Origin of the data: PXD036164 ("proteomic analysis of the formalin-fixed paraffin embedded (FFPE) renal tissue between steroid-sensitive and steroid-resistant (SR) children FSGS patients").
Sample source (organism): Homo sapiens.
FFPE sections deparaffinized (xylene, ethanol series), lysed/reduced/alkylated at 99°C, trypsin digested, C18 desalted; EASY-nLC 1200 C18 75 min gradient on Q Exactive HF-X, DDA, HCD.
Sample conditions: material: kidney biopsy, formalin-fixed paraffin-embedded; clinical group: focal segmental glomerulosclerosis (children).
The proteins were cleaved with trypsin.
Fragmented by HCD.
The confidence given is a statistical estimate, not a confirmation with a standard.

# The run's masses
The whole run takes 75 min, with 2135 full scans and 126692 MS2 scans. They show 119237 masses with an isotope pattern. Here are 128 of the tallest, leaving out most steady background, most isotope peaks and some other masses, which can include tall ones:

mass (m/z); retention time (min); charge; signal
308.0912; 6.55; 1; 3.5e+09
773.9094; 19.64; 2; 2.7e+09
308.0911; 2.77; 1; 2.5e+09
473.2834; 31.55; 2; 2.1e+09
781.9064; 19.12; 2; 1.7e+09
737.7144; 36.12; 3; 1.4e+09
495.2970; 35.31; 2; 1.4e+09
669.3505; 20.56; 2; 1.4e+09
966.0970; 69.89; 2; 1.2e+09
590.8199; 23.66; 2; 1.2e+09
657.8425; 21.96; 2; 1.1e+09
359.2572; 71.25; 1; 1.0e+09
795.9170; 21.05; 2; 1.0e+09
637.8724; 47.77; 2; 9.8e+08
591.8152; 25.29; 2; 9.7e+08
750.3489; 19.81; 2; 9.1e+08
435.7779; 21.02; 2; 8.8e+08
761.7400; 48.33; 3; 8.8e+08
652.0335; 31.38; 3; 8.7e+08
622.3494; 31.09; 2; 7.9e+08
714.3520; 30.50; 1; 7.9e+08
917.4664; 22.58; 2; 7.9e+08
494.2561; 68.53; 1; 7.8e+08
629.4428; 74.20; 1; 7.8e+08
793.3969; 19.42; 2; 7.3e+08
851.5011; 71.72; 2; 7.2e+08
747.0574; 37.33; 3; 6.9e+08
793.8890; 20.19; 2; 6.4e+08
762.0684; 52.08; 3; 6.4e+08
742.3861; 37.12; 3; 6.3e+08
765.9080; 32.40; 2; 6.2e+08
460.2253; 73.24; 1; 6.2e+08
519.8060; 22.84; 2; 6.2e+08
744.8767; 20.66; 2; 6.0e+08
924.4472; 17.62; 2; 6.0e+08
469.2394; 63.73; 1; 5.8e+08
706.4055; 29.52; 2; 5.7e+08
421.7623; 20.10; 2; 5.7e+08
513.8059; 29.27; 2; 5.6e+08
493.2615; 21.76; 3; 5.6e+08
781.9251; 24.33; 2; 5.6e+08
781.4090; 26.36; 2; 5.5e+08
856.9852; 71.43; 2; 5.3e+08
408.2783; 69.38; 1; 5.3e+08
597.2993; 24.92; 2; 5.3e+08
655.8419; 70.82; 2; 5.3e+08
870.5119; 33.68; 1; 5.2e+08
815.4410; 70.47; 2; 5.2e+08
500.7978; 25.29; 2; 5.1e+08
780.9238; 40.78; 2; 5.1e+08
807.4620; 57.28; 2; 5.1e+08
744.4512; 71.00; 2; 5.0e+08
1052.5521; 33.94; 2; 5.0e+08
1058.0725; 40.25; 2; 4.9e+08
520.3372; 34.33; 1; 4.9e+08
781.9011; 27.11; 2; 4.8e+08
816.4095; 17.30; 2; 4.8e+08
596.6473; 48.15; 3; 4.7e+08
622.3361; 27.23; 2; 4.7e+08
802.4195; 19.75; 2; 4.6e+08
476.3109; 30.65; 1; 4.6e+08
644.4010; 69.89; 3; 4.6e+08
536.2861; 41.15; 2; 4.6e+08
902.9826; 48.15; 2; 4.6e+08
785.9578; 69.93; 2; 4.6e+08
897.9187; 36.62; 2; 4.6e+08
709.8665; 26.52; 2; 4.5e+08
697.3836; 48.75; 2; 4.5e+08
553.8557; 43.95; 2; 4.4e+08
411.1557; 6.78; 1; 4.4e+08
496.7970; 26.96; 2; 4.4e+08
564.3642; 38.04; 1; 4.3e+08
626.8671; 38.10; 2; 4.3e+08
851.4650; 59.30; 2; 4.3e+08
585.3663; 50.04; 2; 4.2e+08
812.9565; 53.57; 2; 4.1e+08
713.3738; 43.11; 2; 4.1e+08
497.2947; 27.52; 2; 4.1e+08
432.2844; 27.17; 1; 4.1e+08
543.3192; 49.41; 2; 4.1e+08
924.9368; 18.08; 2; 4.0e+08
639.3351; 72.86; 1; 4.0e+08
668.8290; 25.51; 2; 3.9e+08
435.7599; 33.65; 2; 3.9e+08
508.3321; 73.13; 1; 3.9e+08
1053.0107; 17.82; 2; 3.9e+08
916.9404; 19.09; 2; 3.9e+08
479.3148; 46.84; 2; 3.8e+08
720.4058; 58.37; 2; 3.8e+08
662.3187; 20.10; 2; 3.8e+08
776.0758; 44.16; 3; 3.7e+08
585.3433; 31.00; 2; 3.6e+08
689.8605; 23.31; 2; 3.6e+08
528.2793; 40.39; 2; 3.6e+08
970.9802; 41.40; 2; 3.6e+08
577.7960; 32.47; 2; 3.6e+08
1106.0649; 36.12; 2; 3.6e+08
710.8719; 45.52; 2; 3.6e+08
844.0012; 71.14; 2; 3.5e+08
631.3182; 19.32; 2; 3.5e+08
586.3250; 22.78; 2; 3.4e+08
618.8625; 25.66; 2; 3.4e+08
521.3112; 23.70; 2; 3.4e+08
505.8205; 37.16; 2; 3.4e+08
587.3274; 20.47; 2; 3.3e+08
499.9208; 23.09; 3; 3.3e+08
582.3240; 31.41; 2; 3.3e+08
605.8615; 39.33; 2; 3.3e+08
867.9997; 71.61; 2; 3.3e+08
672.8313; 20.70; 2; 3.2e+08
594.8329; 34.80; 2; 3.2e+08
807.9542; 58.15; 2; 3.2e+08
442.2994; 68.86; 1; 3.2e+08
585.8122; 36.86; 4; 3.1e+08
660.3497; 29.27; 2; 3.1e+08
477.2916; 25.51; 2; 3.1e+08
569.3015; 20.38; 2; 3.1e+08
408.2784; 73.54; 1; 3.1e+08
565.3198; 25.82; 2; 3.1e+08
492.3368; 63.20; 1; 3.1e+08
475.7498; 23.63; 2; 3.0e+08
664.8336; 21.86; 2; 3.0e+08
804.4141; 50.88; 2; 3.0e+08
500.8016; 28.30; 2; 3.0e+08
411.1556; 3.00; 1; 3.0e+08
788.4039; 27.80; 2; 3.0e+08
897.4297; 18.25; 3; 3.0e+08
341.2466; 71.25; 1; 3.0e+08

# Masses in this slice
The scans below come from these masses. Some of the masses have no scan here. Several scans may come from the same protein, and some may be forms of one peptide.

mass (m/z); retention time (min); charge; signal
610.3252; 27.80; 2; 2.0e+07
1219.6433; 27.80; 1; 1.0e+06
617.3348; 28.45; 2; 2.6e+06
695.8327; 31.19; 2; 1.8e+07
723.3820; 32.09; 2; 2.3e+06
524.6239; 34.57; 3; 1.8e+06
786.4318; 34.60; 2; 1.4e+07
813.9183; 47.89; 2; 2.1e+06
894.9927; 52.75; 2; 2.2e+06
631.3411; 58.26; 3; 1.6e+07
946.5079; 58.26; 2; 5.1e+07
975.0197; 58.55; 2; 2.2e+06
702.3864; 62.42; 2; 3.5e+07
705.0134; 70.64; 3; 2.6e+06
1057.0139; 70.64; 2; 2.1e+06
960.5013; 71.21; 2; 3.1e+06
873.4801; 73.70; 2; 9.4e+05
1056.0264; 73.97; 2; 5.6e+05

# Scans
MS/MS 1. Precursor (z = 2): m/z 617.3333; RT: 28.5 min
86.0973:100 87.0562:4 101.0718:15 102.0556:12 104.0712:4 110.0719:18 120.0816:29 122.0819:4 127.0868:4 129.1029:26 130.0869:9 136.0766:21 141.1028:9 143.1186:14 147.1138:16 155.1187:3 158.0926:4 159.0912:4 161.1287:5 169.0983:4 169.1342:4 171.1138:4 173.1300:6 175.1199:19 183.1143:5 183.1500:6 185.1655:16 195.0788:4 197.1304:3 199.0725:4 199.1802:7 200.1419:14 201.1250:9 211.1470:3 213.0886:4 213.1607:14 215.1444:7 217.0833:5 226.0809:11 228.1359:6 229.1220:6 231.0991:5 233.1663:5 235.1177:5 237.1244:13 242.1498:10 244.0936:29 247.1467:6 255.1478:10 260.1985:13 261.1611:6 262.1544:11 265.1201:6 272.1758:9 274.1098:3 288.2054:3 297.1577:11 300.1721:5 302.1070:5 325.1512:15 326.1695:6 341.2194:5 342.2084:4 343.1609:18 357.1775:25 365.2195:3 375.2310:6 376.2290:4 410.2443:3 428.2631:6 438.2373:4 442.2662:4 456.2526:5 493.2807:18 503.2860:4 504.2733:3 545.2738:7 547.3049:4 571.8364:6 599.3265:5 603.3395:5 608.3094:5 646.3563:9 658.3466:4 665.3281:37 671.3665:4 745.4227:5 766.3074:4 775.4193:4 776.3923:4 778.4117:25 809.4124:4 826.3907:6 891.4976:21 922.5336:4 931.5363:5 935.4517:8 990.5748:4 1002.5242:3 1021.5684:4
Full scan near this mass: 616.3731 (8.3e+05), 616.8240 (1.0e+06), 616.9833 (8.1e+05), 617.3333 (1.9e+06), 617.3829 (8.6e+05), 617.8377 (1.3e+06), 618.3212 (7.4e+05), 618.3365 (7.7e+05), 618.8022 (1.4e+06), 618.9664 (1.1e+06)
Peak identities: no assignments
Top candidate: unidentified

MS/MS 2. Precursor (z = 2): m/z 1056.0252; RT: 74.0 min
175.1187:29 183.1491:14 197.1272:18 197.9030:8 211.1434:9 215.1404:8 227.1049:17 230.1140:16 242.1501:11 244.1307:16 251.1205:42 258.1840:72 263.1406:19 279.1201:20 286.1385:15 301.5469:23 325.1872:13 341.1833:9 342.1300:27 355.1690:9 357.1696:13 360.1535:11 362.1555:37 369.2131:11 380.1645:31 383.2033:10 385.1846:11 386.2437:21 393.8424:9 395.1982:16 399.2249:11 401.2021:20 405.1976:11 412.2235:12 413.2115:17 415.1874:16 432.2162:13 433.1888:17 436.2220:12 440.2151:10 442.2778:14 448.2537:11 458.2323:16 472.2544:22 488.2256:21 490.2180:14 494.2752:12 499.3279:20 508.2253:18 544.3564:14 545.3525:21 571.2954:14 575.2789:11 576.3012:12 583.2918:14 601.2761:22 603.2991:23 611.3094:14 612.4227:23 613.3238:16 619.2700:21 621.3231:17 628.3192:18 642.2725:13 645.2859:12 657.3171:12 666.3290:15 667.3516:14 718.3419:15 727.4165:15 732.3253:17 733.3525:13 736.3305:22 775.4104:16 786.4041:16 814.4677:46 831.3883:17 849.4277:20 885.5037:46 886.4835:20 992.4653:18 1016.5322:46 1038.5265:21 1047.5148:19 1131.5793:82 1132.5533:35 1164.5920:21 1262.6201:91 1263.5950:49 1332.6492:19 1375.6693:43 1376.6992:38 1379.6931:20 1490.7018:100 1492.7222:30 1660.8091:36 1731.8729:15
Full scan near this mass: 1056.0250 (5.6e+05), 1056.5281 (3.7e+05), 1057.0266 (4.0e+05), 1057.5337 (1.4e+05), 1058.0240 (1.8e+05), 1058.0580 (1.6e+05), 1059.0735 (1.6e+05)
Peak identities: no assignments
Top candidate: unassigned

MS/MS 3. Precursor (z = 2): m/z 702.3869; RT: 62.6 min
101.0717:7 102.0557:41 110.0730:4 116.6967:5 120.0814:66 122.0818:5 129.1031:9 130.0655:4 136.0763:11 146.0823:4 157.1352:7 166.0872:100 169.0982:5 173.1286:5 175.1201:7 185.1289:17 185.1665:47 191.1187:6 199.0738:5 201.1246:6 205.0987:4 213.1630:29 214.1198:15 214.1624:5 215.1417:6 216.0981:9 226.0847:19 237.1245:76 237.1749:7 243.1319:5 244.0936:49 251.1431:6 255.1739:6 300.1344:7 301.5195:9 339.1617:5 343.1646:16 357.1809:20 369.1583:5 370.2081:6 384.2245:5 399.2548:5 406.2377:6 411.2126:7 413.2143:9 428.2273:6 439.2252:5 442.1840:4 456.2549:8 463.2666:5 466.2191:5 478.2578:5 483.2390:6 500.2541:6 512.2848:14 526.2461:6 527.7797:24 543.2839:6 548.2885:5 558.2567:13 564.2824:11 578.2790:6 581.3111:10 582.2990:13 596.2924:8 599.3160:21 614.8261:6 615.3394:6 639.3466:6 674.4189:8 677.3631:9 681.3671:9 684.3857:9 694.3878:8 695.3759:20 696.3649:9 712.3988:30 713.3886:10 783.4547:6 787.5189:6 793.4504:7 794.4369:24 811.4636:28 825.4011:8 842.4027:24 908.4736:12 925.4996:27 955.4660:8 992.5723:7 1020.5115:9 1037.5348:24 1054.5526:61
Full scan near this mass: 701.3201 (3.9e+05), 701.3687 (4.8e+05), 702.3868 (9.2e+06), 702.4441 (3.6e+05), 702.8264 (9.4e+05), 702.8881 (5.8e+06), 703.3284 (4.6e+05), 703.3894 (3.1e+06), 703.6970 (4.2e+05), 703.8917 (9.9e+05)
Peak identities: 166.0872 -> y1 | 237.1245 -> y2 | 213.1630 -> b2 | 384.2245 -> b4 | 512.2848 -> b5 | 599.3160 -> b6 | 712.3988 -> b7 | 811.4636 -> b8 | 925.4996 -> b9 | 1054.5526 -> b10 | 581.3111 -> b6-H2O | 582.2990 -> b6-NH3 | 694.3878 -> b7-H2O | 695.3759 -> b7-NH3 | 793.4504 -> b8-H2O | 794.4369 -> b8-NH3 | 908.4736 -> b9-NH3 | 1037.5348 -> b10-NH3 | 185.1665 -> a2 | 157.1352 -> internal LA-CO | 173.1286 -> internal SL-CO | 185.1289 -> internal LA | 201.1246 -> internal SL | 214.1198 -> internal VN | 216.0981 -> internal QS | 226.0847 -> internal NE-H2O | 243.1319 -> internal EL | 244.0936 -> internal NE | 343.1646 -> internal VNE | 413.2143 -> internal IGNQ | 101.0717 -> Imm-Q | 102.0557 -> Imm-E | 120.0814 -> Imm-F
Top candidate: VIGNQSLVNELAF 99%
Source protein: Delta(3,5)-Delta(2,4)-dienoyl-CoA isomerase, mitochondrial (ECH1, Q13011)

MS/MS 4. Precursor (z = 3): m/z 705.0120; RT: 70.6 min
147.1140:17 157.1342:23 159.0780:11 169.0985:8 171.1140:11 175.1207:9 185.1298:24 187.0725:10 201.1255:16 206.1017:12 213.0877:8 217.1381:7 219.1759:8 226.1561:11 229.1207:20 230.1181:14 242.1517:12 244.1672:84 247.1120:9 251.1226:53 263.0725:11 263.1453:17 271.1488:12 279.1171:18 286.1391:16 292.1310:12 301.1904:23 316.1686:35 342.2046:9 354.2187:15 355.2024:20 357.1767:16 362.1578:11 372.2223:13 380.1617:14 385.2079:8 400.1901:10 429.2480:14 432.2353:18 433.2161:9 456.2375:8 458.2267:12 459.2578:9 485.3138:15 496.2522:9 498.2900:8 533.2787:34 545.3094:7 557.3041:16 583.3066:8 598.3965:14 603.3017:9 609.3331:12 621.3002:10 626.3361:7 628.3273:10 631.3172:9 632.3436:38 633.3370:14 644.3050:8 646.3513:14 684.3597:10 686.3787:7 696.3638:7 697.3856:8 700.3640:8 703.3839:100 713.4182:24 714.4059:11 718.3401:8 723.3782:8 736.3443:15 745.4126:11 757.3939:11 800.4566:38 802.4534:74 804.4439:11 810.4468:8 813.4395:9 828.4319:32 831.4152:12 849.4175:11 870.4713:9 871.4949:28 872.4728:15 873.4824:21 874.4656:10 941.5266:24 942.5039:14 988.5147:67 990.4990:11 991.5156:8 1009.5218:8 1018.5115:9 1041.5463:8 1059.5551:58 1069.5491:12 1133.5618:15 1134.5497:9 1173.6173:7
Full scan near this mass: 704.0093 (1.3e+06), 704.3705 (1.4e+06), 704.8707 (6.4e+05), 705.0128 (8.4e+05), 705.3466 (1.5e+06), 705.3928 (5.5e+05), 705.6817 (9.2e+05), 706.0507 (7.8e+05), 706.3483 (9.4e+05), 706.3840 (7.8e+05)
Peak identities: 147.1140 -> y1 | 244.1672 -> y2 | 372.2223 -> y3 | 485.3138 -> y4 | 598.3965 -> y5 | 713.4182 -> y6 | 800.4566 -> y7 | 871.4949 -> y8 | 1018.5115 -> y9 | 1133.5618 -> y10 | 279.1171 -> b2 | 380.1617 -> b3 | 621.3002 -> b6 | 736.3443 -> b7 | 849.4175 -> b8 | 226.1561 -> y2-H2O | 354.2187 -> y3-H2O | 355.2024 -> y3-NH3 | 362.1578 -> b3-H2O | 603.3017 -> b6-H2O | 718.3401 -> b7-H2O | 831.4152 -> b8-H2O | 251.1226 -> a2 | 242.1517 -> internal AGI | 286.1391 -> internal GID | 342.2046 -> internal IDL | 357.1767 -> internal AGID
Top candidate: MFTAGIDLMDM(ox)ASDILQPK 95%
Source protein: Delta(3,5)-Delta(2,4)-dienoyl-CoA isomerase, mitochondrial (ECH1, Q13011)

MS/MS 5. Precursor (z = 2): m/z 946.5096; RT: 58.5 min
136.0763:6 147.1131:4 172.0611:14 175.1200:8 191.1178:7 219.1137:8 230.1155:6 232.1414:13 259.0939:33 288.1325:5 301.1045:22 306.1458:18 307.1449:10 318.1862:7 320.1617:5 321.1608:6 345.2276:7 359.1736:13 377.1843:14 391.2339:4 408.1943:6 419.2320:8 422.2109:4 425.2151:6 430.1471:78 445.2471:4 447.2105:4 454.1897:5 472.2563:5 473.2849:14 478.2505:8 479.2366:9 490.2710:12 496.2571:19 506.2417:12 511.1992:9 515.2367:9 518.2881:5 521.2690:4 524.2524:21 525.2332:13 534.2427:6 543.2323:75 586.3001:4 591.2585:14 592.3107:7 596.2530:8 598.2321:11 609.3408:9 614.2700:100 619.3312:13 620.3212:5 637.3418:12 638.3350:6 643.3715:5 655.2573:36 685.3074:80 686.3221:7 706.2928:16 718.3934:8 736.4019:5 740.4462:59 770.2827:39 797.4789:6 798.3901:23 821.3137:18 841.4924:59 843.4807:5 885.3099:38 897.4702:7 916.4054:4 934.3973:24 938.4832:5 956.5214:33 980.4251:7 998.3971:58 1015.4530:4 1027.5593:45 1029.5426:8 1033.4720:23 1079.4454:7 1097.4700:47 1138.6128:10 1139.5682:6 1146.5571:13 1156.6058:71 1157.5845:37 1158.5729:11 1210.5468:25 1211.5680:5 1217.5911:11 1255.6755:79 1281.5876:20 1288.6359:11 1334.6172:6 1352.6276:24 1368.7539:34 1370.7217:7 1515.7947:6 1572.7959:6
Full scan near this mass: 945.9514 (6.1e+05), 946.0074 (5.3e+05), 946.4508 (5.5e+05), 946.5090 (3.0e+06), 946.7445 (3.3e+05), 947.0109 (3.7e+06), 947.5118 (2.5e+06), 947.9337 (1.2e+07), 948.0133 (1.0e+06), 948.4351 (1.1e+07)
Peak identities: 175.1200 -> y1 | 232.1414 -> y2 | 345.2276 -> y3 | 473.2849 -> y4 | 740.4462 -> y7 | 841.4924 -> y8 | 956.5214 -> y9 | 1027.5593 -> y10 | 1156.6058 -> y11 | 1255.6755 -> y12 | 1368.7539 -> y13 | 219.1137 -> b2 | 320.1617 -> b3 | 377.1843 -> b4 | 524.2524 -> b5 | 637.3418 -> b6 | 736.4019 -> b7 | 1139.5682 -> y11-NH3 | 359.1736 -> b4-H2O | 506.2417 -> b5-H2O | 619.3312 -> b6-H2O | 718.3934 -> b7-H2O | 1288.6359 -> b13-H2O | 191.1178 -> a2 | 496.2571 -> a5 | 609.3408 -> a6 | 306.1458 -> internal FTG | 419.2320 -> internal TGFI
Top candidate: AFTGFIVEADTPGIQIGR 99%
Source protein: Medium-chain specific acyl-CoA dehydrogenase, mitochondrial (ACADM, P11310)

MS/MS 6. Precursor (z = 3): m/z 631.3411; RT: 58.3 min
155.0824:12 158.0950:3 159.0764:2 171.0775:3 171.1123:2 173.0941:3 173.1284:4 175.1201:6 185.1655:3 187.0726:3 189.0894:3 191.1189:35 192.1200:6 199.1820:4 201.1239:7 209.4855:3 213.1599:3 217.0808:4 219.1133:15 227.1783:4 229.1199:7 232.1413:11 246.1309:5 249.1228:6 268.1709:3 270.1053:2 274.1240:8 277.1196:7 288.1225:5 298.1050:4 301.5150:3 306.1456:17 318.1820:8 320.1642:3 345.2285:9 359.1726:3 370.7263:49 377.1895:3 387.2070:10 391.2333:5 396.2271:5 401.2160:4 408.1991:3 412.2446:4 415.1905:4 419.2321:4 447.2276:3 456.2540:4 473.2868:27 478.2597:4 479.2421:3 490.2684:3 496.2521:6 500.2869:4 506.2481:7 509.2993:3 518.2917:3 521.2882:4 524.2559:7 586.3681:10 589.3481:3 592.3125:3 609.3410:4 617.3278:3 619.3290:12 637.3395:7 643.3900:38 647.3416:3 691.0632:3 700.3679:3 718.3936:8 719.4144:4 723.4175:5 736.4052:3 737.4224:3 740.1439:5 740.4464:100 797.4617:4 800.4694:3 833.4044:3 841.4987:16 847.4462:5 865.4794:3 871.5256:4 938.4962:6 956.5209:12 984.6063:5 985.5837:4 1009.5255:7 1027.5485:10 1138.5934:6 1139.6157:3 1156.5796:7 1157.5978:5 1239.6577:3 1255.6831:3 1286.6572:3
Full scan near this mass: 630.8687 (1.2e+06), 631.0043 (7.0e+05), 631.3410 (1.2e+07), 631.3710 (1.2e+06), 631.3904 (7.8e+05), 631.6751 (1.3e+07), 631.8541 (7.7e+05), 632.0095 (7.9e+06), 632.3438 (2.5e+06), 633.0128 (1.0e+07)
Same neutral mass as scan 5, in a different charge state and at about the same time. The peaks in common include scan 5's y2, y3, y4, y7, y8, y9, y10 and y12.
Peak identities: 175.1201 -> y1 | 232.1413 -> y2 | 345.2285 -> y3 | 473.2868 -> y4 | 586.3681 -> y5 | 643.3900 -> y6 | 740.4464 -> y7 | 370.7263 -> y7 2+ | 841.4987 -> y8 | 956.5209 -> y9 | 1027.5485 -> y10 | 1156.5796 -> y11 | 1255.6831 -> y12 | 219.1133 -> b2 | 320.1642 -> b3 | 377.1895 -> b4 | 524.2559 -> b5 | 637.3395 -> b6 | 736.4052 -> b7 | 158.0950 -> y1-NH3 | 456.2540 -> y4-NH3 | 723.4175 -> y7-NH3 | 412.2446 -> y8-H2O 2+ | 938.4962 -> y9-H2O | 1009.5255 -> y10-H2O | 1138.5934 -> y11-H2O | 359.1726 -> b4-H2O | 506.2481 -> b5-H2O | 619.3290 -> b6-H2O | 718.3936 -> b7-H2O | 847.4462 -> b8-H2O | 191.1189 -> a2 | 609.3410 -> a6 | 155.0824 -> internal PG | 159.0764 -> internal TG | 171.1123 -> internal GI | 185.1655 -> internal IV-CO | 187.0726 -> internal AD | 201.1239 -> internal VE-CO | 213.1599 -> internal IV | 229.1199 -> internal VE | 249.1228 -> internal FT | 288.1225 -> internal ADT | 306.1456 -> internal FTG | 318.1820 -> internal GFI | 396.2271 -> internal PGIQ | 419.2321 -> internal TGFI | 192.1200 -> a2 isotope
Top candidate: AFTGFIVEADTPGIQIGR 99%
Source protein: Medium-chain specific acyl-CoA dehydrogenase, mitochondrial (ACADM, P11310)

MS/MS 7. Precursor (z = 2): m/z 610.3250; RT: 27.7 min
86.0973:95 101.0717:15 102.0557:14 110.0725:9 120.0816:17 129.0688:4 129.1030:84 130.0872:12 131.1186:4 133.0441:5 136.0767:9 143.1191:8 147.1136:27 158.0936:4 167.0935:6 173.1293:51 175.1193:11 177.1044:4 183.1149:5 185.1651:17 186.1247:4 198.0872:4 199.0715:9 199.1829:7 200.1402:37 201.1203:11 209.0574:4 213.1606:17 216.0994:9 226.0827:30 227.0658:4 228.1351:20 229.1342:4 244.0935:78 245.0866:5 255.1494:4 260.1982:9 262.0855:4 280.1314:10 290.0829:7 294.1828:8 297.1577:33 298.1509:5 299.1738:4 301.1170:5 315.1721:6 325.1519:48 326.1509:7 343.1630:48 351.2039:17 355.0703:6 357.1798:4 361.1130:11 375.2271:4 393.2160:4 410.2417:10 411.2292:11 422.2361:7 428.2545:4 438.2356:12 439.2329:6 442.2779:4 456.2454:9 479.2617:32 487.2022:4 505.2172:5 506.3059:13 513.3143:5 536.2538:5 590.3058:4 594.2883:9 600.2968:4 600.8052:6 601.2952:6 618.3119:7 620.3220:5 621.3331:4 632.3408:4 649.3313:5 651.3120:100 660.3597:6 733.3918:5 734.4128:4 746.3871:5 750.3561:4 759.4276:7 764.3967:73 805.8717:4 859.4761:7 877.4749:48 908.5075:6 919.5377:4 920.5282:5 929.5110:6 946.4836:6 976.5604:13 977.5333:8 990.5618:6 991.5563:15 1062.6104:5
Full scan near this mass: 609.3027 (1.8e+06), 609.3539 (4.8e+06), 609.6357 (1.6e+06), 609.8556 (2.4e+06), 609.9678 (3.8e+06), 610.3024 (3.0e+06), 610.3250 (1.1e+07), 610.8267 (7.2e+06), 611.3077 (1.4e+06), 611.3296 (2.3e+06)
Peak identities: 147.1136 -> y1 | 294.1828 -> y2 | 351.2039 -> y3 | 422.2361 -> y4 | 479.2617 -> y5 | 594.2883 -> y6 | 651.3120 -> y7 | 764.3967 -> y8 | 877.4749 -> y9 | 976.5604 -> y10 | 244.0935 -> b2 | 343.1630 -> b3 | 456.2454 -> b4 | 129.1030 -> y1-H2O | 130.0872 -> y1-NH3 | 746.3871 -> y8-H2O | 859.4761 -> y9-H2O | 226.0827 -> b2-H2O | 227.0658 -> b2-NH3 | 325.1519 -> b3-H2O | 438.2356 -> b4-H2O | 102.0557 -> a1 | 216.0994 -> a2 | 315.1721 -> a3 | 428.2545 -> a4 | 185.1651 -> internal VL-CO | 213.1606 -> internal VL | 301.1170 -> internal GDGA | 86.0973 -> Imm-L/I | 120.0816 -> Imm-F
Top candidate: ENVLIGDGAGFK 99%
Source protein: Medium-chain specific acyl-CoA dehydrogenase, mitochondrial (ACADM, P11310)

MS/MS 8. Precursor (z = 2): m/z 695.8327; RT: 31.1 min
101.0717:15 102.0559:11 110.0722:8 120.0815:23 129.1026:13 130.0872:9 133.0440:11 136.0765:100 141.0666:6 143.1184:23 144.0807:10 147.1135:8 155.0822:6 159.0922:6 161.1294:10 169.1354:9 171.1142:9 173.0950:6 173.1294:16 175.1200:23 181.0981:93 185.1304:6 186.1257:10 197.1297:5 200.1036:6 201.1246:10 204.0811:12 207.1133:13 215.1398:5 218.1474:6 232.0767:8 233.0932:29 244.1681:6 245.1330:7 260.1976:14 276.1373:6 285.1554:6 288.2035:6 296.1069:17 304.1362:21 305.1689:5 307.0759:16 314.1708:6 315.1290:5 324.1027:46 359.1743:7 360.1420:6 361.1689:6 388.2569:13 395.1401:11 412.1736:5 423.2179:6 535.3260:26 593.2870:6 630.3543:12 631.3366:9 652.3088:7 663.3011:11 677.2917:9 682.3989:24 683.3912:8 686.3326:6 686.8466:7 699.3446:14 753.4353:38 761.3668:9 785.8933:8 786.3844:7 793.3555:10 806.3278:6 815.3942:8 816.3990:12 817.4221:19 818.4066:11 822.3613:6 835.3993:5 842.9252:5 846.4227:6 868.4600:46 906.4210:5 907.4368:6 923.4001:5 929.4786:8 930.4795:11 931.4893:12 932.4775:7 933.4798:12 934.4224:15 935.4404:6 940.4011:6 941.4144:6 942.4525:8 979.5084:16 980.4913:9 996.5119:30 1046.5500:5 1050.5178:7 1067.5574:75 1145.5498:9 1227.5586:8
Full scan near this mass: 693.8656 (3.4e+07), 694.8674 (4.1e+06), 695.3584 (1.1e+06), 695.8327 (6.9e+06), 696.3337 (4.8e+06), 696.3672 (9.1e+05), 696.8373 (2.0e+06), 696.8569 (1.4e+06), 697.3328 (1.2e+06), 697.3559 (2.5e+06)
Peak identities: no assignments
Top candidate: not identified

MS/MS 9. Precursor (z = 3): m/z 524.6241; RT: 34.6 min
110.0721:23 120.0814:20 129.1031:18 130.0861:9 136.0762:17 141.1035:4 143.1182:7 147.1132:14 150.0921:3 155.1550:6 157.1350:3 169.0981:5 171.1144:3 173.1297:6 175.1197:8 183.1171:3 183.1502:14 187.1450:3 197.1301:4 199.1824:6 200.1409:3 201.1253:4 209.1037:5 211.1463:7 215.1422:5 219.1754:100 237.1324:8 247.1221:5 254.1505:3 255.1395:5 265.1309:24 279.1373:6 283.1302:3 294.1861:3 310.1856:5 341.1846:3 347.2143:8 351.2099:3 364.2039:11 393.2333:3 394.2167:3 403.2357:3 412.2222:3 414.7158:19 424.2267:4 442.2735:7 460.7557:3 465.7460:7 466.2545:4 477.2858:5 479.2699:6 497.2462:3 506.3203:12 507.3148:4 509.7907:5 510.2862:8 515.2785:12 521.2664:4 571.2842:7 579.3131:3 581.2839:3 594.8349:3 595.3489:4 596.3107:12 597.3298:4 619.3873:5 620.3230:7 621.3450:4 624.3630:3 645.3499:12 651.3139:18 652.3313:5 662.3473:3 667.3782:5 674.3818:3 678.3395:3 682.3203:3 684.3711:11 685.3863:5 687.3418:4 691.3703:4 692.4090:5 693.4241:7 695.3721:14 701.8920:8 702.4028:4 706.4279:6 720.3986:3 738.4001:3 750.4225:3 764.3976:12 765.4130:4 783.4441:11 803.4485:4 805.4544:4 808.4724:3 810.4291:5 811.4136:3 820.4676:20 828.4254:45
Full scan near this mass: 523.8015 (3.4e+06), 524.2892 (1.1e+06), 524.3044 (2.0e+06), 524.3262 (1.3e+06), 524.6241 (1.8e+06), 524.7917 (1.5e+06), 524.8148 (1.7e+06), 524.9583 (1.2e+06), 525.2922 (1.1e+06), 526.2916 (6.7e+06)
Peak identities: 147.1132 -> y1 | 294.1861 -> y2 | 351.2099 -> y3 | 479.2699 -> y5 | 651.3139 -> y7 | 764.3976 -> y8 | 674.3818 -> y13 2+ | 596.3107 -> b5 | 695.3721 -> b6 | 808.4724 -> b7 | 129.1031 -> y1-H2O | 130.0861 -> y1-NH3 | 678.3395 -> b6-NH3 | 197.1301 -> a2 | 120.0814 -> Imm-F
Top candidate: (fo)-VPKENVLIGDGAGFK 30%; VPK(fo)ENVLIGDGAGFK 10%
Same sequence; the site is what is uncertain.
Source protein: Medium-chain specific acyl-CoA dehydrogenase, mitochondrial (ACADM, P11310), if the peptide is right

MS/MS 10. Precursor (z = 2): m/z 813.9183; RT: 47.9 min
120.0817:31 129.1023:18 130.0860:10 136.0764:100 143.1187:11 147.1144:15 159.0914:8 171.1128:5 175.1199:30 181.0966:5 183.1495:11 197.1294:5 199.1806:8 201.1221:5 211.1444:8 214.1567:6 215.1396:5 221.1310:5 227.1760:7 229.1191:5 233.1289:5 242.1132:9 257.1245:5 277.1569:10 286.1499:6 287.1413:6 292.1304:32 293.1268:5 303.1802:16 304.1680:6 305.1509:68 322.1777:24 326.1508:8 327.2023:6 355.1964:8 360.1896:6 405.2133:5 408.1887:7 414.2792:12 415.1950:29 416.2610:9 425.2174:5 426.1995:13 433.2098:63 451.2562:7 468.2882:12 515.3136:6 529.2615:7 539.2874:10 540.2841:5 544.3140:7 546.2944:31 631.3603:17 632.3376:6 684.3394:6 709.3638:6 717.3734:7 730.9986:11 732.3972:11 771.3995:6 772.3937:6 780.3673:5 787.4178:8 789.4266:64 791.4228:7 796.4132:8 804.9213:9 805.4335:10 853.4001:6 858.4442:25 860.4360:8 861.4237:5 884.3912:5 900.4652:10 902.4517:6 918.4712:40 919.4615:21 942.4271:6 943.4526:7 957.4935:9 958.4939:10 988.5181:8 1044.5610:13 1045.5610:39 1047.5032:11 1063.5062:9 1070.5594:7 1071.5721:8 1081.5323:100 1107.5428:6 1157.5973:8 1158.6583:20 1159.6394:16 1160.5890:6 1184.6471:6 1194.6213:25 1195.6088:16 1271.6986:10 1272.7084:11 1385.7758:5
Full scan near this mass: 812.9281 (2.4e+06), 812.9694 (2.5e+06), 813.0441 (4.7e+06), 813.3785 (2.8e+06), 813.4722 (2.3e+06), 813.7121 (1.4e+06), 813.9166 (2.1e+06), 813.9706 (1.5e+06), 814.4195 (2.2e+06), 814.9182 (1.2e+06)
Peak identities: 175.1199 -> y1 | 303.1802 -> y2 | 416.2610 -> y3 | 544.3140 -> y4 | 631.3603 -> y5 | 732.3972 -> y6 | 789.4266 -> y7 | 918.4712 -> y8 | 1081.5323 -> y9 | 1194.6213 -> y10 | 305.1509 -> b2 | 433.2098 -> b3 | 546.2944 -> b4 | 709.3638 -> b5 | 286.1499 -> y2-NH3 | 771.3995 -> y7-H2O | 772.3937 -> y7-NH3 | 900.4652 -> y8-H2O | 1063.5062 -> y9-H2O | 287.1413 -> b2-H2O | 415.1950 -> b3-H2O | 529.2615 -> b4-NH3 | 277.1569 -> a2 | 405.2133 -> a3 | 292.1304 -> internal YQ | 136.0764 -> Imm-Y
Top candidate: (fo)-IYQIYEGTSQIQR 85%
Source protein: Medium-chain specific acyl-CoA dehydrogenase, mitochondrial (ACADM, P11310)

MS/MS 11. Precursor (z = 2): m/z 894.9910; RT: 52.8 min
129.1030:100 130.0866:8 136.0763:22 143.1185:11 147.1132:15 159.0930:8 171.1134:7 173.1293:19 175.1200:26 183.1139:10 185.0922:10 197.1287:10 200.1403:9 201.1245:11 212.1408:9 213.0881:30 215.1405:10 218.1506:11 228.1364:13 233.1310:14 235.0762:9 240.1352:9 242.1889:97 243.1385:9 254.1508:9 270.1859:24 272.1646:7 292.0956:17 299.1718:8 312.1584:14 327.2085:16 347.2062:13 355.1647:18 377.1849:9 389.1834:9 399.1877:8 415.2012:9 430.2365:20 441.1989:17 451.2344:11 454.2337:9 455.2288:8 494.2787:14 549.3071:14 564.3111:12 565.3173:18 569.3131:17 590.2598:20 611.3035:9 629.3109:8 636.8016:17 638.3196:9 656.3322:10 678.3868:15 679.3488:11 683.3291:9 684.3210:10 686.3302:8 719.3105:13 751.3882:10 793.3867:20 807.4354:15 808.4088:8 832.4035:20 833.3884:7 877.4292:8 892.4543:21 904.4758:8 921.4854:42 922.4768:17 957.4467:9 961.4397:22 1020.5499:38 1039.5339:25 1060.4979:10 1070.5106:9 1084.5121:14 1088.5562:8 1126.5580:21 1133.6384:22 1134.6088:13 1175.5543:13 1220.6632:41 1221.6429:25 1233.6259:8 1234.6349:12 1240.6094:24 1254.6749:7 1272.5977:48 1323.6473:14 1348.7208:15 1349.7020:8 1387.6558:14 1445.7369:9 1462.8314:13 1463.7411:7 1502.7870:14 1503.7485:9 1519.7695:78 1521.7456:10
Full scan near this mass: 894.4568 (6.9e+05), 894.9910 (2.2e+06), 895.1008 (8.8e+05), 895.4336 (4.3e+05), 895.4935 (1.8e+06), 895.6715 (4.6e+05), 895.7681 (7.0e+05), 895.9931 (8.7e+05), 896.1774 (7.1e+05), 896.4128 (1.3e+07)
Peak identities: 175.1200 -> y1 | 347.2062 -> y3 | 494.2787 -> y4 | 565.3173 -> y5 | 678.3868 -> y6 | 807.4354 -> y7 | 921.4854 -> y8 | 1020.5499 -> y9 | 1133.6384 -> y10 | 1220.6632 -> y11 | 1348.7208 -> y12 | 1519.7695 -> y14 | 270.1859 -> b2 | 327.2085 -> b3 | 569.3131 -> b5 | 656.3322 -> b6 | 904.4758 -> y8-NH3 | 1445.7369 -> y13-NH3 | 1502.7870 -> y14-NH3 | 751.3882 -> y14-H2O 2+ | 638.3196 -> b6-H2O | 129.1030 -> a1 | 242.1889 -> a2
Top candidate: (cam)-VIGNQSLVNELAFTAR 70%
Source protein: Delta(3,5)-Delta(2,4)-dienoyl-CoA isomerase, mitochondrial (ECH1, Q13011), if the peptide is right

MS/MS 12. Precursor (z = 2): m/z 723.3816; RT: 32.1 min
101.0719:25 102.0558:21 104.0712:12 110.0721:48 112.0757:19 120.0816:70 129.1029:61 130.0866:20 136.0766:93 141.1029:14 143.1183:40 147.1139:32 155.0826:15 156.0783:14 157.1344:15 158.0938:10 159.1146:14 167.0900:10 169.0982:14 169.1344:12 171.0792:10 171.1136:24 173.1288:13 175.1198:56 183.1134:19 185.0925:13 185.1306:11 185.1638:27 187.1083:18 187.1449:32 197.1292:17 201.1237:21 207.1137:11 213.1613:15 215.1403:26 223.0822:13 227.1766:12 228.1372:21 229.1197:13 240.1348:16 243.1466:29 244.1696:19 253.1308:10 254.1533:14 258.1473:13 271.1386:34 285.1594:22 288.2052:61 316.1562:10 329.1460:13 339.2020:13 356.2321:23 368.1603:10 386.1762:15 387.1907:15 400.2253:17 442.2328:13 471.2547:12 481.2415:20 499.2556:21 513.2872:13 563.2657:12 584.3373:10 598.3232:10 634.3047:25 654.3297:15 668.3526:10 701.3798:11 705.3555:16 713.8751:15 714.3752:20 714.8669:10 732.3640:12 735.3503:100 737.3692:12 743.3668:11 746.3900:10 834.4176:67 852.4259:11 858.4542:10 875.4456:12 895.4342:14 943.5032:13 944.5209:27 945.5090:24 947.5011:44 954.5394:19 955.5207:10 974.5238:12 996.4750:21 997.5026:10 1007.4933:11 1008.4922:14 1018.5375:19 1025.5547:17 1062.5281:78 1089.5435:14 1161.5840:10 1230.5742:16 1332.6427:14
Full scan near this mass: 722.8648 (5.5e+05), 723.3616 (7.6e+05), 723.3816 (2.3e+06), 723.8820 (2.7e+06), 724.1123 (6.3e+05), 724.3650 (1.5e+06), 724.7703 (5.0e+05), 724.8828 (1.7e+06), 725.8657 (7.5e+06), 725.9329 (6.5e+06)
Peak identities: 175.1198 -> y1 | 288.2052 -> y2 | 563.2657 -> y4 | 634.3047 -> y5 | 735.3503 -> y6 | 834.4176 -> y7 | 947.5011 -> y8 | 1062.5281 -> y9 | 1161.5840 -> y10 | 1332.6427 -> y13 | 171.1136 -> b2 | 228.1372 -> b3 | 285.1594 -> b4 | 499.2556 -> b6 | 158.0938 -> y1-NH3 | 481.2415 -> b6-H2O | 143.1183 -> a2 | 714.3752 -> precursor-H2O 2+ | 714.8669 -> precursor-NH3 2+ | 329.1460 -> internal GGVD
Top candidate: IGGGVDLVTAC(cam)DIR 99%
Source protein: Delta(3,5)-Delta(2,4)-dienoyl-CoA isomerase, mitochondrial (ECH1, Q13011)

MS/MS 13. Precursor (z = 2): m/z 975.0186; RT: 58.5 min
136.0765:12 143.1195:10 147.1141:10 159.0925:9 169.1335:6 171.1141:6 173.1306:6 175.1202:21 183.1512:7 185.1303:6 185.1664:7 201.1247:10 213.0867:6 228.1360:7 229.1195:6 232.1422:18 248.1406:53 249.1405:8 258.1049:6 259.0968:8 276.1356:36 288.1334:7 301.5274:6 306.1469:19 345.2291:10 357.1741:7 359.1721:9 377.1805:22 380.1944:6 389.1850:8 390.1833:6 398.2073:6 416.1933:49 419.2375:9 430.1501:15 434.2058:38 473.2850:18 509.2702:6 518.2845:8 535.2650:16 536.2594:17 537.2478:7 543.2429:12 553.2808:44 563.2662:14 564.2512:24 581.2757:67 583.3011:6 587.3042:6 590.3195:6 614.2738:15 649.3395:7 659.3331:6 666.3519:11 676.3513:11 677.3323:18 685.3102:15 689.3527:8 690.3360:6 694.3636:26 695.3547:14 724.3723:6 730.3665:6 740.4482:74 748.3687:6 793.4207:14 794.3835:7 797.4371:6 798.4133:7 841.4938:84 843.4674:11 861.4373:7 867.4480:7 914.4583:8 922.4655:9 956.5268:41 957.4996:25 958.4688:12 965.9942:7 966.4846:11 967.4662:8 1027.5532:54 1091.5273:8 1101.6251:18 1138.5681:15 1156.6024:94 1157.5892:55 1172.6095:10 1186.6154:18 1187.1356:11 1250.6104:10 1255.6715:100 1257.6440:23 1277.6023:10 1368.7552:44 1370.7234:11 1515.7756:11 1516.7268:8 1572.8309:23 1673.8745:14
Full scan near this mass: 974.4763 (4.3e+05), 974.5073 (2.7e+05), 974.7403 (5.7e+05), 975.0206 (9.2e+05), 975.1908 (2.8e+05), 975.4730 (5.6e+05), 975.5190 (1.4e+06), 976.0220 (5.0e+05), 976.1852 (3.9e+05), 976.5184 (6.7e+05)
Peak identities: 175.1202 -> y1 | 232.1422 -> y2 | 345.2291 -> y3 | 473.2850 -> y4 | 740.4482 -> y7 | 841.4938 -> y8 | 956.5268 -> y9 | 1027.5532 -> y10 | 1156.6024 -> y11 | 1255.6715 -> y12 | 1368.7552 -> y13 | 1572.8309 -> y15 | 1673.8745 -> y16 | 276.1356 -> b2 | 377.1805 -> b3 | 434.2058 -> b4 | 581.2757 -> b5 | 694.3636 -> b6 | 793.4207 -> b7 | 922.4655 -> b8 | 359.1721 -> b3-H2O | 416.1933 -> b4-H2O | 563.2662 -> b5-H2O | 676.3513 -> b6-H2O | 248.1406 -> a2 | 553.2808 -> a5 | 965.9942 -> precursor-H2O 2+ | 966.4846 -> precursor-NH3 2+ | 143.1195 -> internal GI-CO | 171.1141 -> internal GI | 201.1247 -> internal VE-CO | 229.1195 -> internal VE | 288.1334 -> internal FTG-H2O | 306.1469 -> internal FTG
Top candidate: (cam)-AFTGFIVEADTPGIQIGR 45%
Source protein: Medium-chain specific acyl-CoA dehydrogenase, mitochondrial (ACADM, P11310), if the peptide is right

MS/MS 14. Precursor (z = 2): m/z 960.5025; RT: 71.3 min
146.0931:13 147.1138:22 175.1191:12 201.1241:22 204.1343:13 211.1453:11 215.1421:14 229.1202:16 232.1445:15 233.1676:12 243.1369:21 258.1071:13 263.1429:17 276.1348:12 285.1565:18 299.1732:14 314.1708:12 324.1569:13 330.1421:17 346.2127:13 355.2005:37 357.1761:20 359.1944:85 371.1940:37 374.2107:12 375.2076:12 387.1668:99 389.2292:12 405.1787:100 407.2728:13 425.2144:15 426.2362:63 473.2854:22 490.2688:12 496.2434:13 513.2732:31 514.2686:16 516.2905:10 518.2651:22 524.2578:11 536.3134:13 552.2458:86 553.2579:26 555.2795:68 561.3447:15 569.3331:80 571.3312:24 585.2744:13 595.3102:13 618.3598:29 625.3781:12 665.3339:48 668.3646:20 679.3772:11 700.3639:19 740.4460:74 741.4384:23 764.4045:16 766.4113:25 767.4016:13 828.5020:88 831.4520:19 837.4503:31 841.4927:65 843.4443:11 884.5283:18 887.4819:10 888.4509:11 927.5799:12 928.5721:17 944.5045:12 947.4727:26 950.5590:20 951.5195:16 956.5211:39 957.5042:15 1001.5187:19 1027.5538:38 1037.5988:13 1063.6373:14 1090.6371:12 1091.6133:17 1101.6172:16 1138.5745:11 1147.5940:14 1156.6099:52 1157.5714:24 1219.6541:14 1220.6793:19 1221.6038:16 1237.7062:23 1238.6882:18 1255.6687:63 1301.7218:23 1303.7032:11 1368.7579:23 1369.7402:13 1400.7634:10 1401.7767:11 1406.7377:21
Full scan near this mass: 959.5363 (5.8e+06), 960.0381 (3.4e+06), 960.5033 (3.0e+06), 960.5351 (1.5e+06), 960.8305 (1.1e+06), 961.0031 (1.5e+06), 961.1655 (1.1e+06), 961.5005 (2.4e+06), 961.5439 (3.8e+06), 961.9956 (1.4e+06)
Relative to scan 5, the neutral mass is about 27.99 Da heavier. The peaks in common include scan 5's y4, y7, y8, y9, y10, y11, y12 and y13. Shifted by that mass: that scan's b4 to 405.1787, b5 to 552.2458, b6 to 665.3339, b7 to 764.4045.
Peak identities: 175.1191 -> y1 | 232.1445 -> y2 | 473.2854 -> y4 | 740.4460 -> y7 | 841.4927 -> y8 | 956.5211 -> y9 | 1027.5538 -> y10 | 1156.6099 -> y11 | 1255.6687 -> y12 | 1368.7579 -> y13 | 837.4503 -> y16 2+ | 405.1787 -> b4 | 552.2458 -> b5 | 665.3339 -> b6 | 764.4045 -> b7 | 330.1421 -> b3-H2O | 387.1668 -> b4-H2O | 299.1732 -> internal GIQ
Top candidate: (fo)-AFTGFIVEADTPGIQIGR 90%
Source protein: Medium-chain specific acyl-CoA dehydrogenase, mitochondrial (ACADM, P11310)

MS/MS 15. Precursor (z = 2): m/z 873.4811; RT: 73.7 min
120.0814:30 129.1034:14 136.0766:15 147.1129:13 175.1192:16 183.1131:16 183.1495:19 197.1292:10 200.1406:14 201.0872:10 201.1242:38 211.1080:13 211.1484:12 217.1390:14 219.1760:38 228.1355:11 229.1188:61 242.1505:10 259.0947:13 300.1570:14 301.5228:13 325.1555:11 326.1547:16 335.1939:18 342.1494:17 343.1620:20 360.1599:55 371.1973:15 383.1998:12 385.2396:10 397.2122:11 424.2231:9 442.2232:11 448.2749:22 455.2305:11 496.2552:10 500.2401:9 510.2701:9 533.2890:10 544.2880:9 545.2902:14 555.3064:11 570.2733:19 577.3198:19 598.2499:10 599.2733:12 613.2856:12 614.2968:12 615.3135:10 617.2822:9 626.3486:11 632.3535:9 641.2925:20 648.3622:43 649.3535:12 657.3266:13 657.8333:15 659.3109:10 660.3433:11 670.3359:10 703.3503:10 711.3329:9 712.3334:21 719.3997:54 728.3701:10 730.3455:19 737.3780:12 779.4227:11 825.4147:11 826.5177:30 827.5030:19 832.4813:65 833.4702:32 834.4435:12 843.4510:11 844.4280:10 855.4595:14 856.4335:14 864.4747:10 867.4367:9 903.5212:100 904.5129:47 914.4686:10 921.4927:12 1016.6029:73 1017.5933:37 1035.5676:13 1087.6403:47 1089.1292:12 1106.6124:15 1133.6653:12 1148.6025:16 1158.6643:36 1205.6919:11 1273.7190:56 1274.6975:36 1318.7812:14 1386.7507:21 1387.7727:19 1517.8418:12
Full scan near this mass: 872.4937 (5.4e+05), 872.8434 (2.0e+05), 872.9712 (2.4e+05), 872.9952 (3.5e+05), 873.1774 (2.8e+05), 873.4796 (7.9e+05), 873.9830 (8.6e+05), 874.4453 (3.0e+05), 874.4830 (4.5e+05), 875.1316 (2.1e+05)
Peak identities: no assignments
Top candidate: none found

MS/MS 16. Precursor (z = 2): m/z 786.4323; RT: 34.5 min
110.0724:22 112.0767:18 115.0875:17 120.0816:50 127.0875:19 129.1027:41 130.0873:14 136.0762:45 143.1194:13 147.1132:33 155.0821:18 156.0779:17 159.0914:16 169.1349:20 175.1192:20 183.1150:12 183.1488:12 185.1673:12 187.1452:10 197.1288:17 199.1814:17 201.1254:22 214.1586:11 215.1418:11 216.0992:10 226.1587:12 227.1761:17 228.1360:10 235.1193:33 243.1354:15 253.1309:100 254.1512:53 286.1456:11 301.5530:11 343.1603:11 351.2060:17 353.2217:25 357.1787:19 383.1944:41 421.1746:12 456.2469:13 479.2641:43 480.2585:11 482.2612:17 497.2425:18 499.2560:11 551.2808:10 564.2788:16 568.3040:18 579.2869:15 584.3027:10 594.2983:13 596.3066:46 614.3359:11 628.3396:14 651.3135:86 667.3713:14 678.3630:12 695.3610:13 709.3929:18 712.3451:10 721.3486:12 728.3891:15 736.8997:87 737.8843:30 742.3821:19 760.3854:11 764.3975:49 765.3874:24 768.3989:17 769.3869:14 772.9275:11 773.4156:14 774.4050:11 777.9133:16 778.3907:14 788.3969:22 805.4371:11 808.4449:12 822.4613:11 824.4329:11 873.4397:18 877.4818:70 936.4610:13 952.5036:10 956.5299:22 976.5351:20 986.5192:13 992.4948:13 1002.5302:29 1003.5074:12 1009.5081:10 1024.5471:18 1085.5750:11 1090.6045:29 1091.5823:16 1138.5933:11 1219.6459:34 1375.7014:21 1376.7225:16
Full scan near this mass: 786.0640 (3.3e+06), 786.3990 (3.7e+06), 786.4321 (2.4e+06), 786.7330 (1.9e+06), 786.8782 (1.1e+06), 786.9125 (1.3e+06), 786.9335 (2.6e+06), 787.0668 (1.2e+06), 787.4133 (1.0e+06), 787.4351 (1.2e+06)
Compared with scan 7, the neutral mass is about 352.21 Da heavier. Recurring here: that scan's y1, y3, y5, y6, y7, y8 and y9. Moved by the same mass: that scan's b2 to 596.3066 (b5 here), b3 to 695.3610 (b6 here), b4 to 808.4449 (b7 here).
Peak identities: 147.1132 -> y1 | 351.2060 -> y3 | 479.2641 -> y5 | 594.2983 -> y6 | 651.3135 -> y7 | 764.3975 -> y8 | 877.4818 -> y9 | 976.5351 -> y10 | 1090.6045 -> y11 | 1219.6459 -> y12 | 1375.7014 -> y13 | 736.8997 -> y14 2+ | 197.1288 -> b2 | 353.2217 -> b3 | 482.2612 -> b4 | 596.3066 -> b5 | 695.3610 -> b6 | 808.4449 -> b7 | 129.1027 -> y1-H2O | 130.0873 -> y1-NH3 | 480.2585 -> y10-NH3 2+ | 728.3891 -> y14-NH3 2+ | 579.2869 -> b5-NH3 | 169.1349 -> a2 | 777.9133 -> precursor-NH3 2+ | 343.1603 -> internal ENV | 383.1944 -> internal PK(fo)E | 456.2469 -> internal ENVL | 499.2560 -> internal K(fo)ENV | 709.3929 -> internal PK(fo)ENVL | 120.0816 -> Imm-F
Top candidate: VPK(fo)ENVLIGDGAGFK 90%
Source protein: Medium-chain specific acyl-CoA dehydrogenase, mitochondrial (ACADM, P11310)

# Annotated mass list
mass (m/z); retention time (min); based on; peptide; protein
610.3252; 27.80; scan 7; ENVLIGDGAGFK; ACADM
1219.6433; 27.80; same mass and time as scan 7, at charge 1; ENVLIGDGAGFK; ACADM
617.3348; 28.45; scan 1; no label; -
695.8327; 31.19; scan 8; no label; -
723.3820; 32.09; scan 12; IGGGVDLVTAC(cam)DIR; ECH1
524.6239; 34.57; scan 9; (fo)-VPKENVLIGDGAGFK (only a guess); ACADM, if the peptide is right
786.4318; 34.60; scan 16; VPK(fo)ENVLIGDGAGFK; ACADM
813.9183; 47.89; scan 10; (fo)-IYQIYEGTSQIQR; ACADM
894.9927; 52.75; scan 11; (cam)-VIGNQSLVNELAFTAR (uncertain); ECH1, if the peptide is right
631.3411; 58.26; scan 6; AFTGFIVEADTPGIQIGR; ACADM
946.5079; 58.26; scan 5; AFTGFIVEADTPGIQIGR; ACADM
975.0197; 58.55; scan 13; (cam)-AFTGFIVEADTPGIQIGR (only a guess); ACADM, if the peptide is right
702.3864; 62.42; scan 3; VIGNQSLVNELAF; ECH1
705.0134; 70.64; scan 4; MFTAGIDLMDM(ox)ASDILQPK; ECH1
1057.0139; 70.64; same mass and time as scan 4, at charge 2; MFTAGIDLMDM(ox)ASDILQPK; ECH1
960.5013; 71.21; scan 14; (fo)-AFTGFIVEADTPGIQIGR; ACADM
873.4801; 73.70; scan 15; no label; -
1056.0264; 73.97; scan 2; no label; -

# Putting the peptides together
- Scans 3, 4 and 12: 3 peptides of Delta(3,5)-Delta(2,4)-dienoyl-CoA isomerase, mitochondrial (ECH1, Q13011). These scans cover residues 113-131, 172-185 and 215-227 of its 328 residues. Scan 11 may belong here too.
- Scans 5, 6, 7, 10, 14 and 16: 4 peptides of Medium-chain specific acyl-CoA dehydrogenase, mitochondrial (ACADM, P11310). These scans cover residues 218-235, 257-271 and 396-408 of its 421 residues. Scans 9 and 13 may belong here too.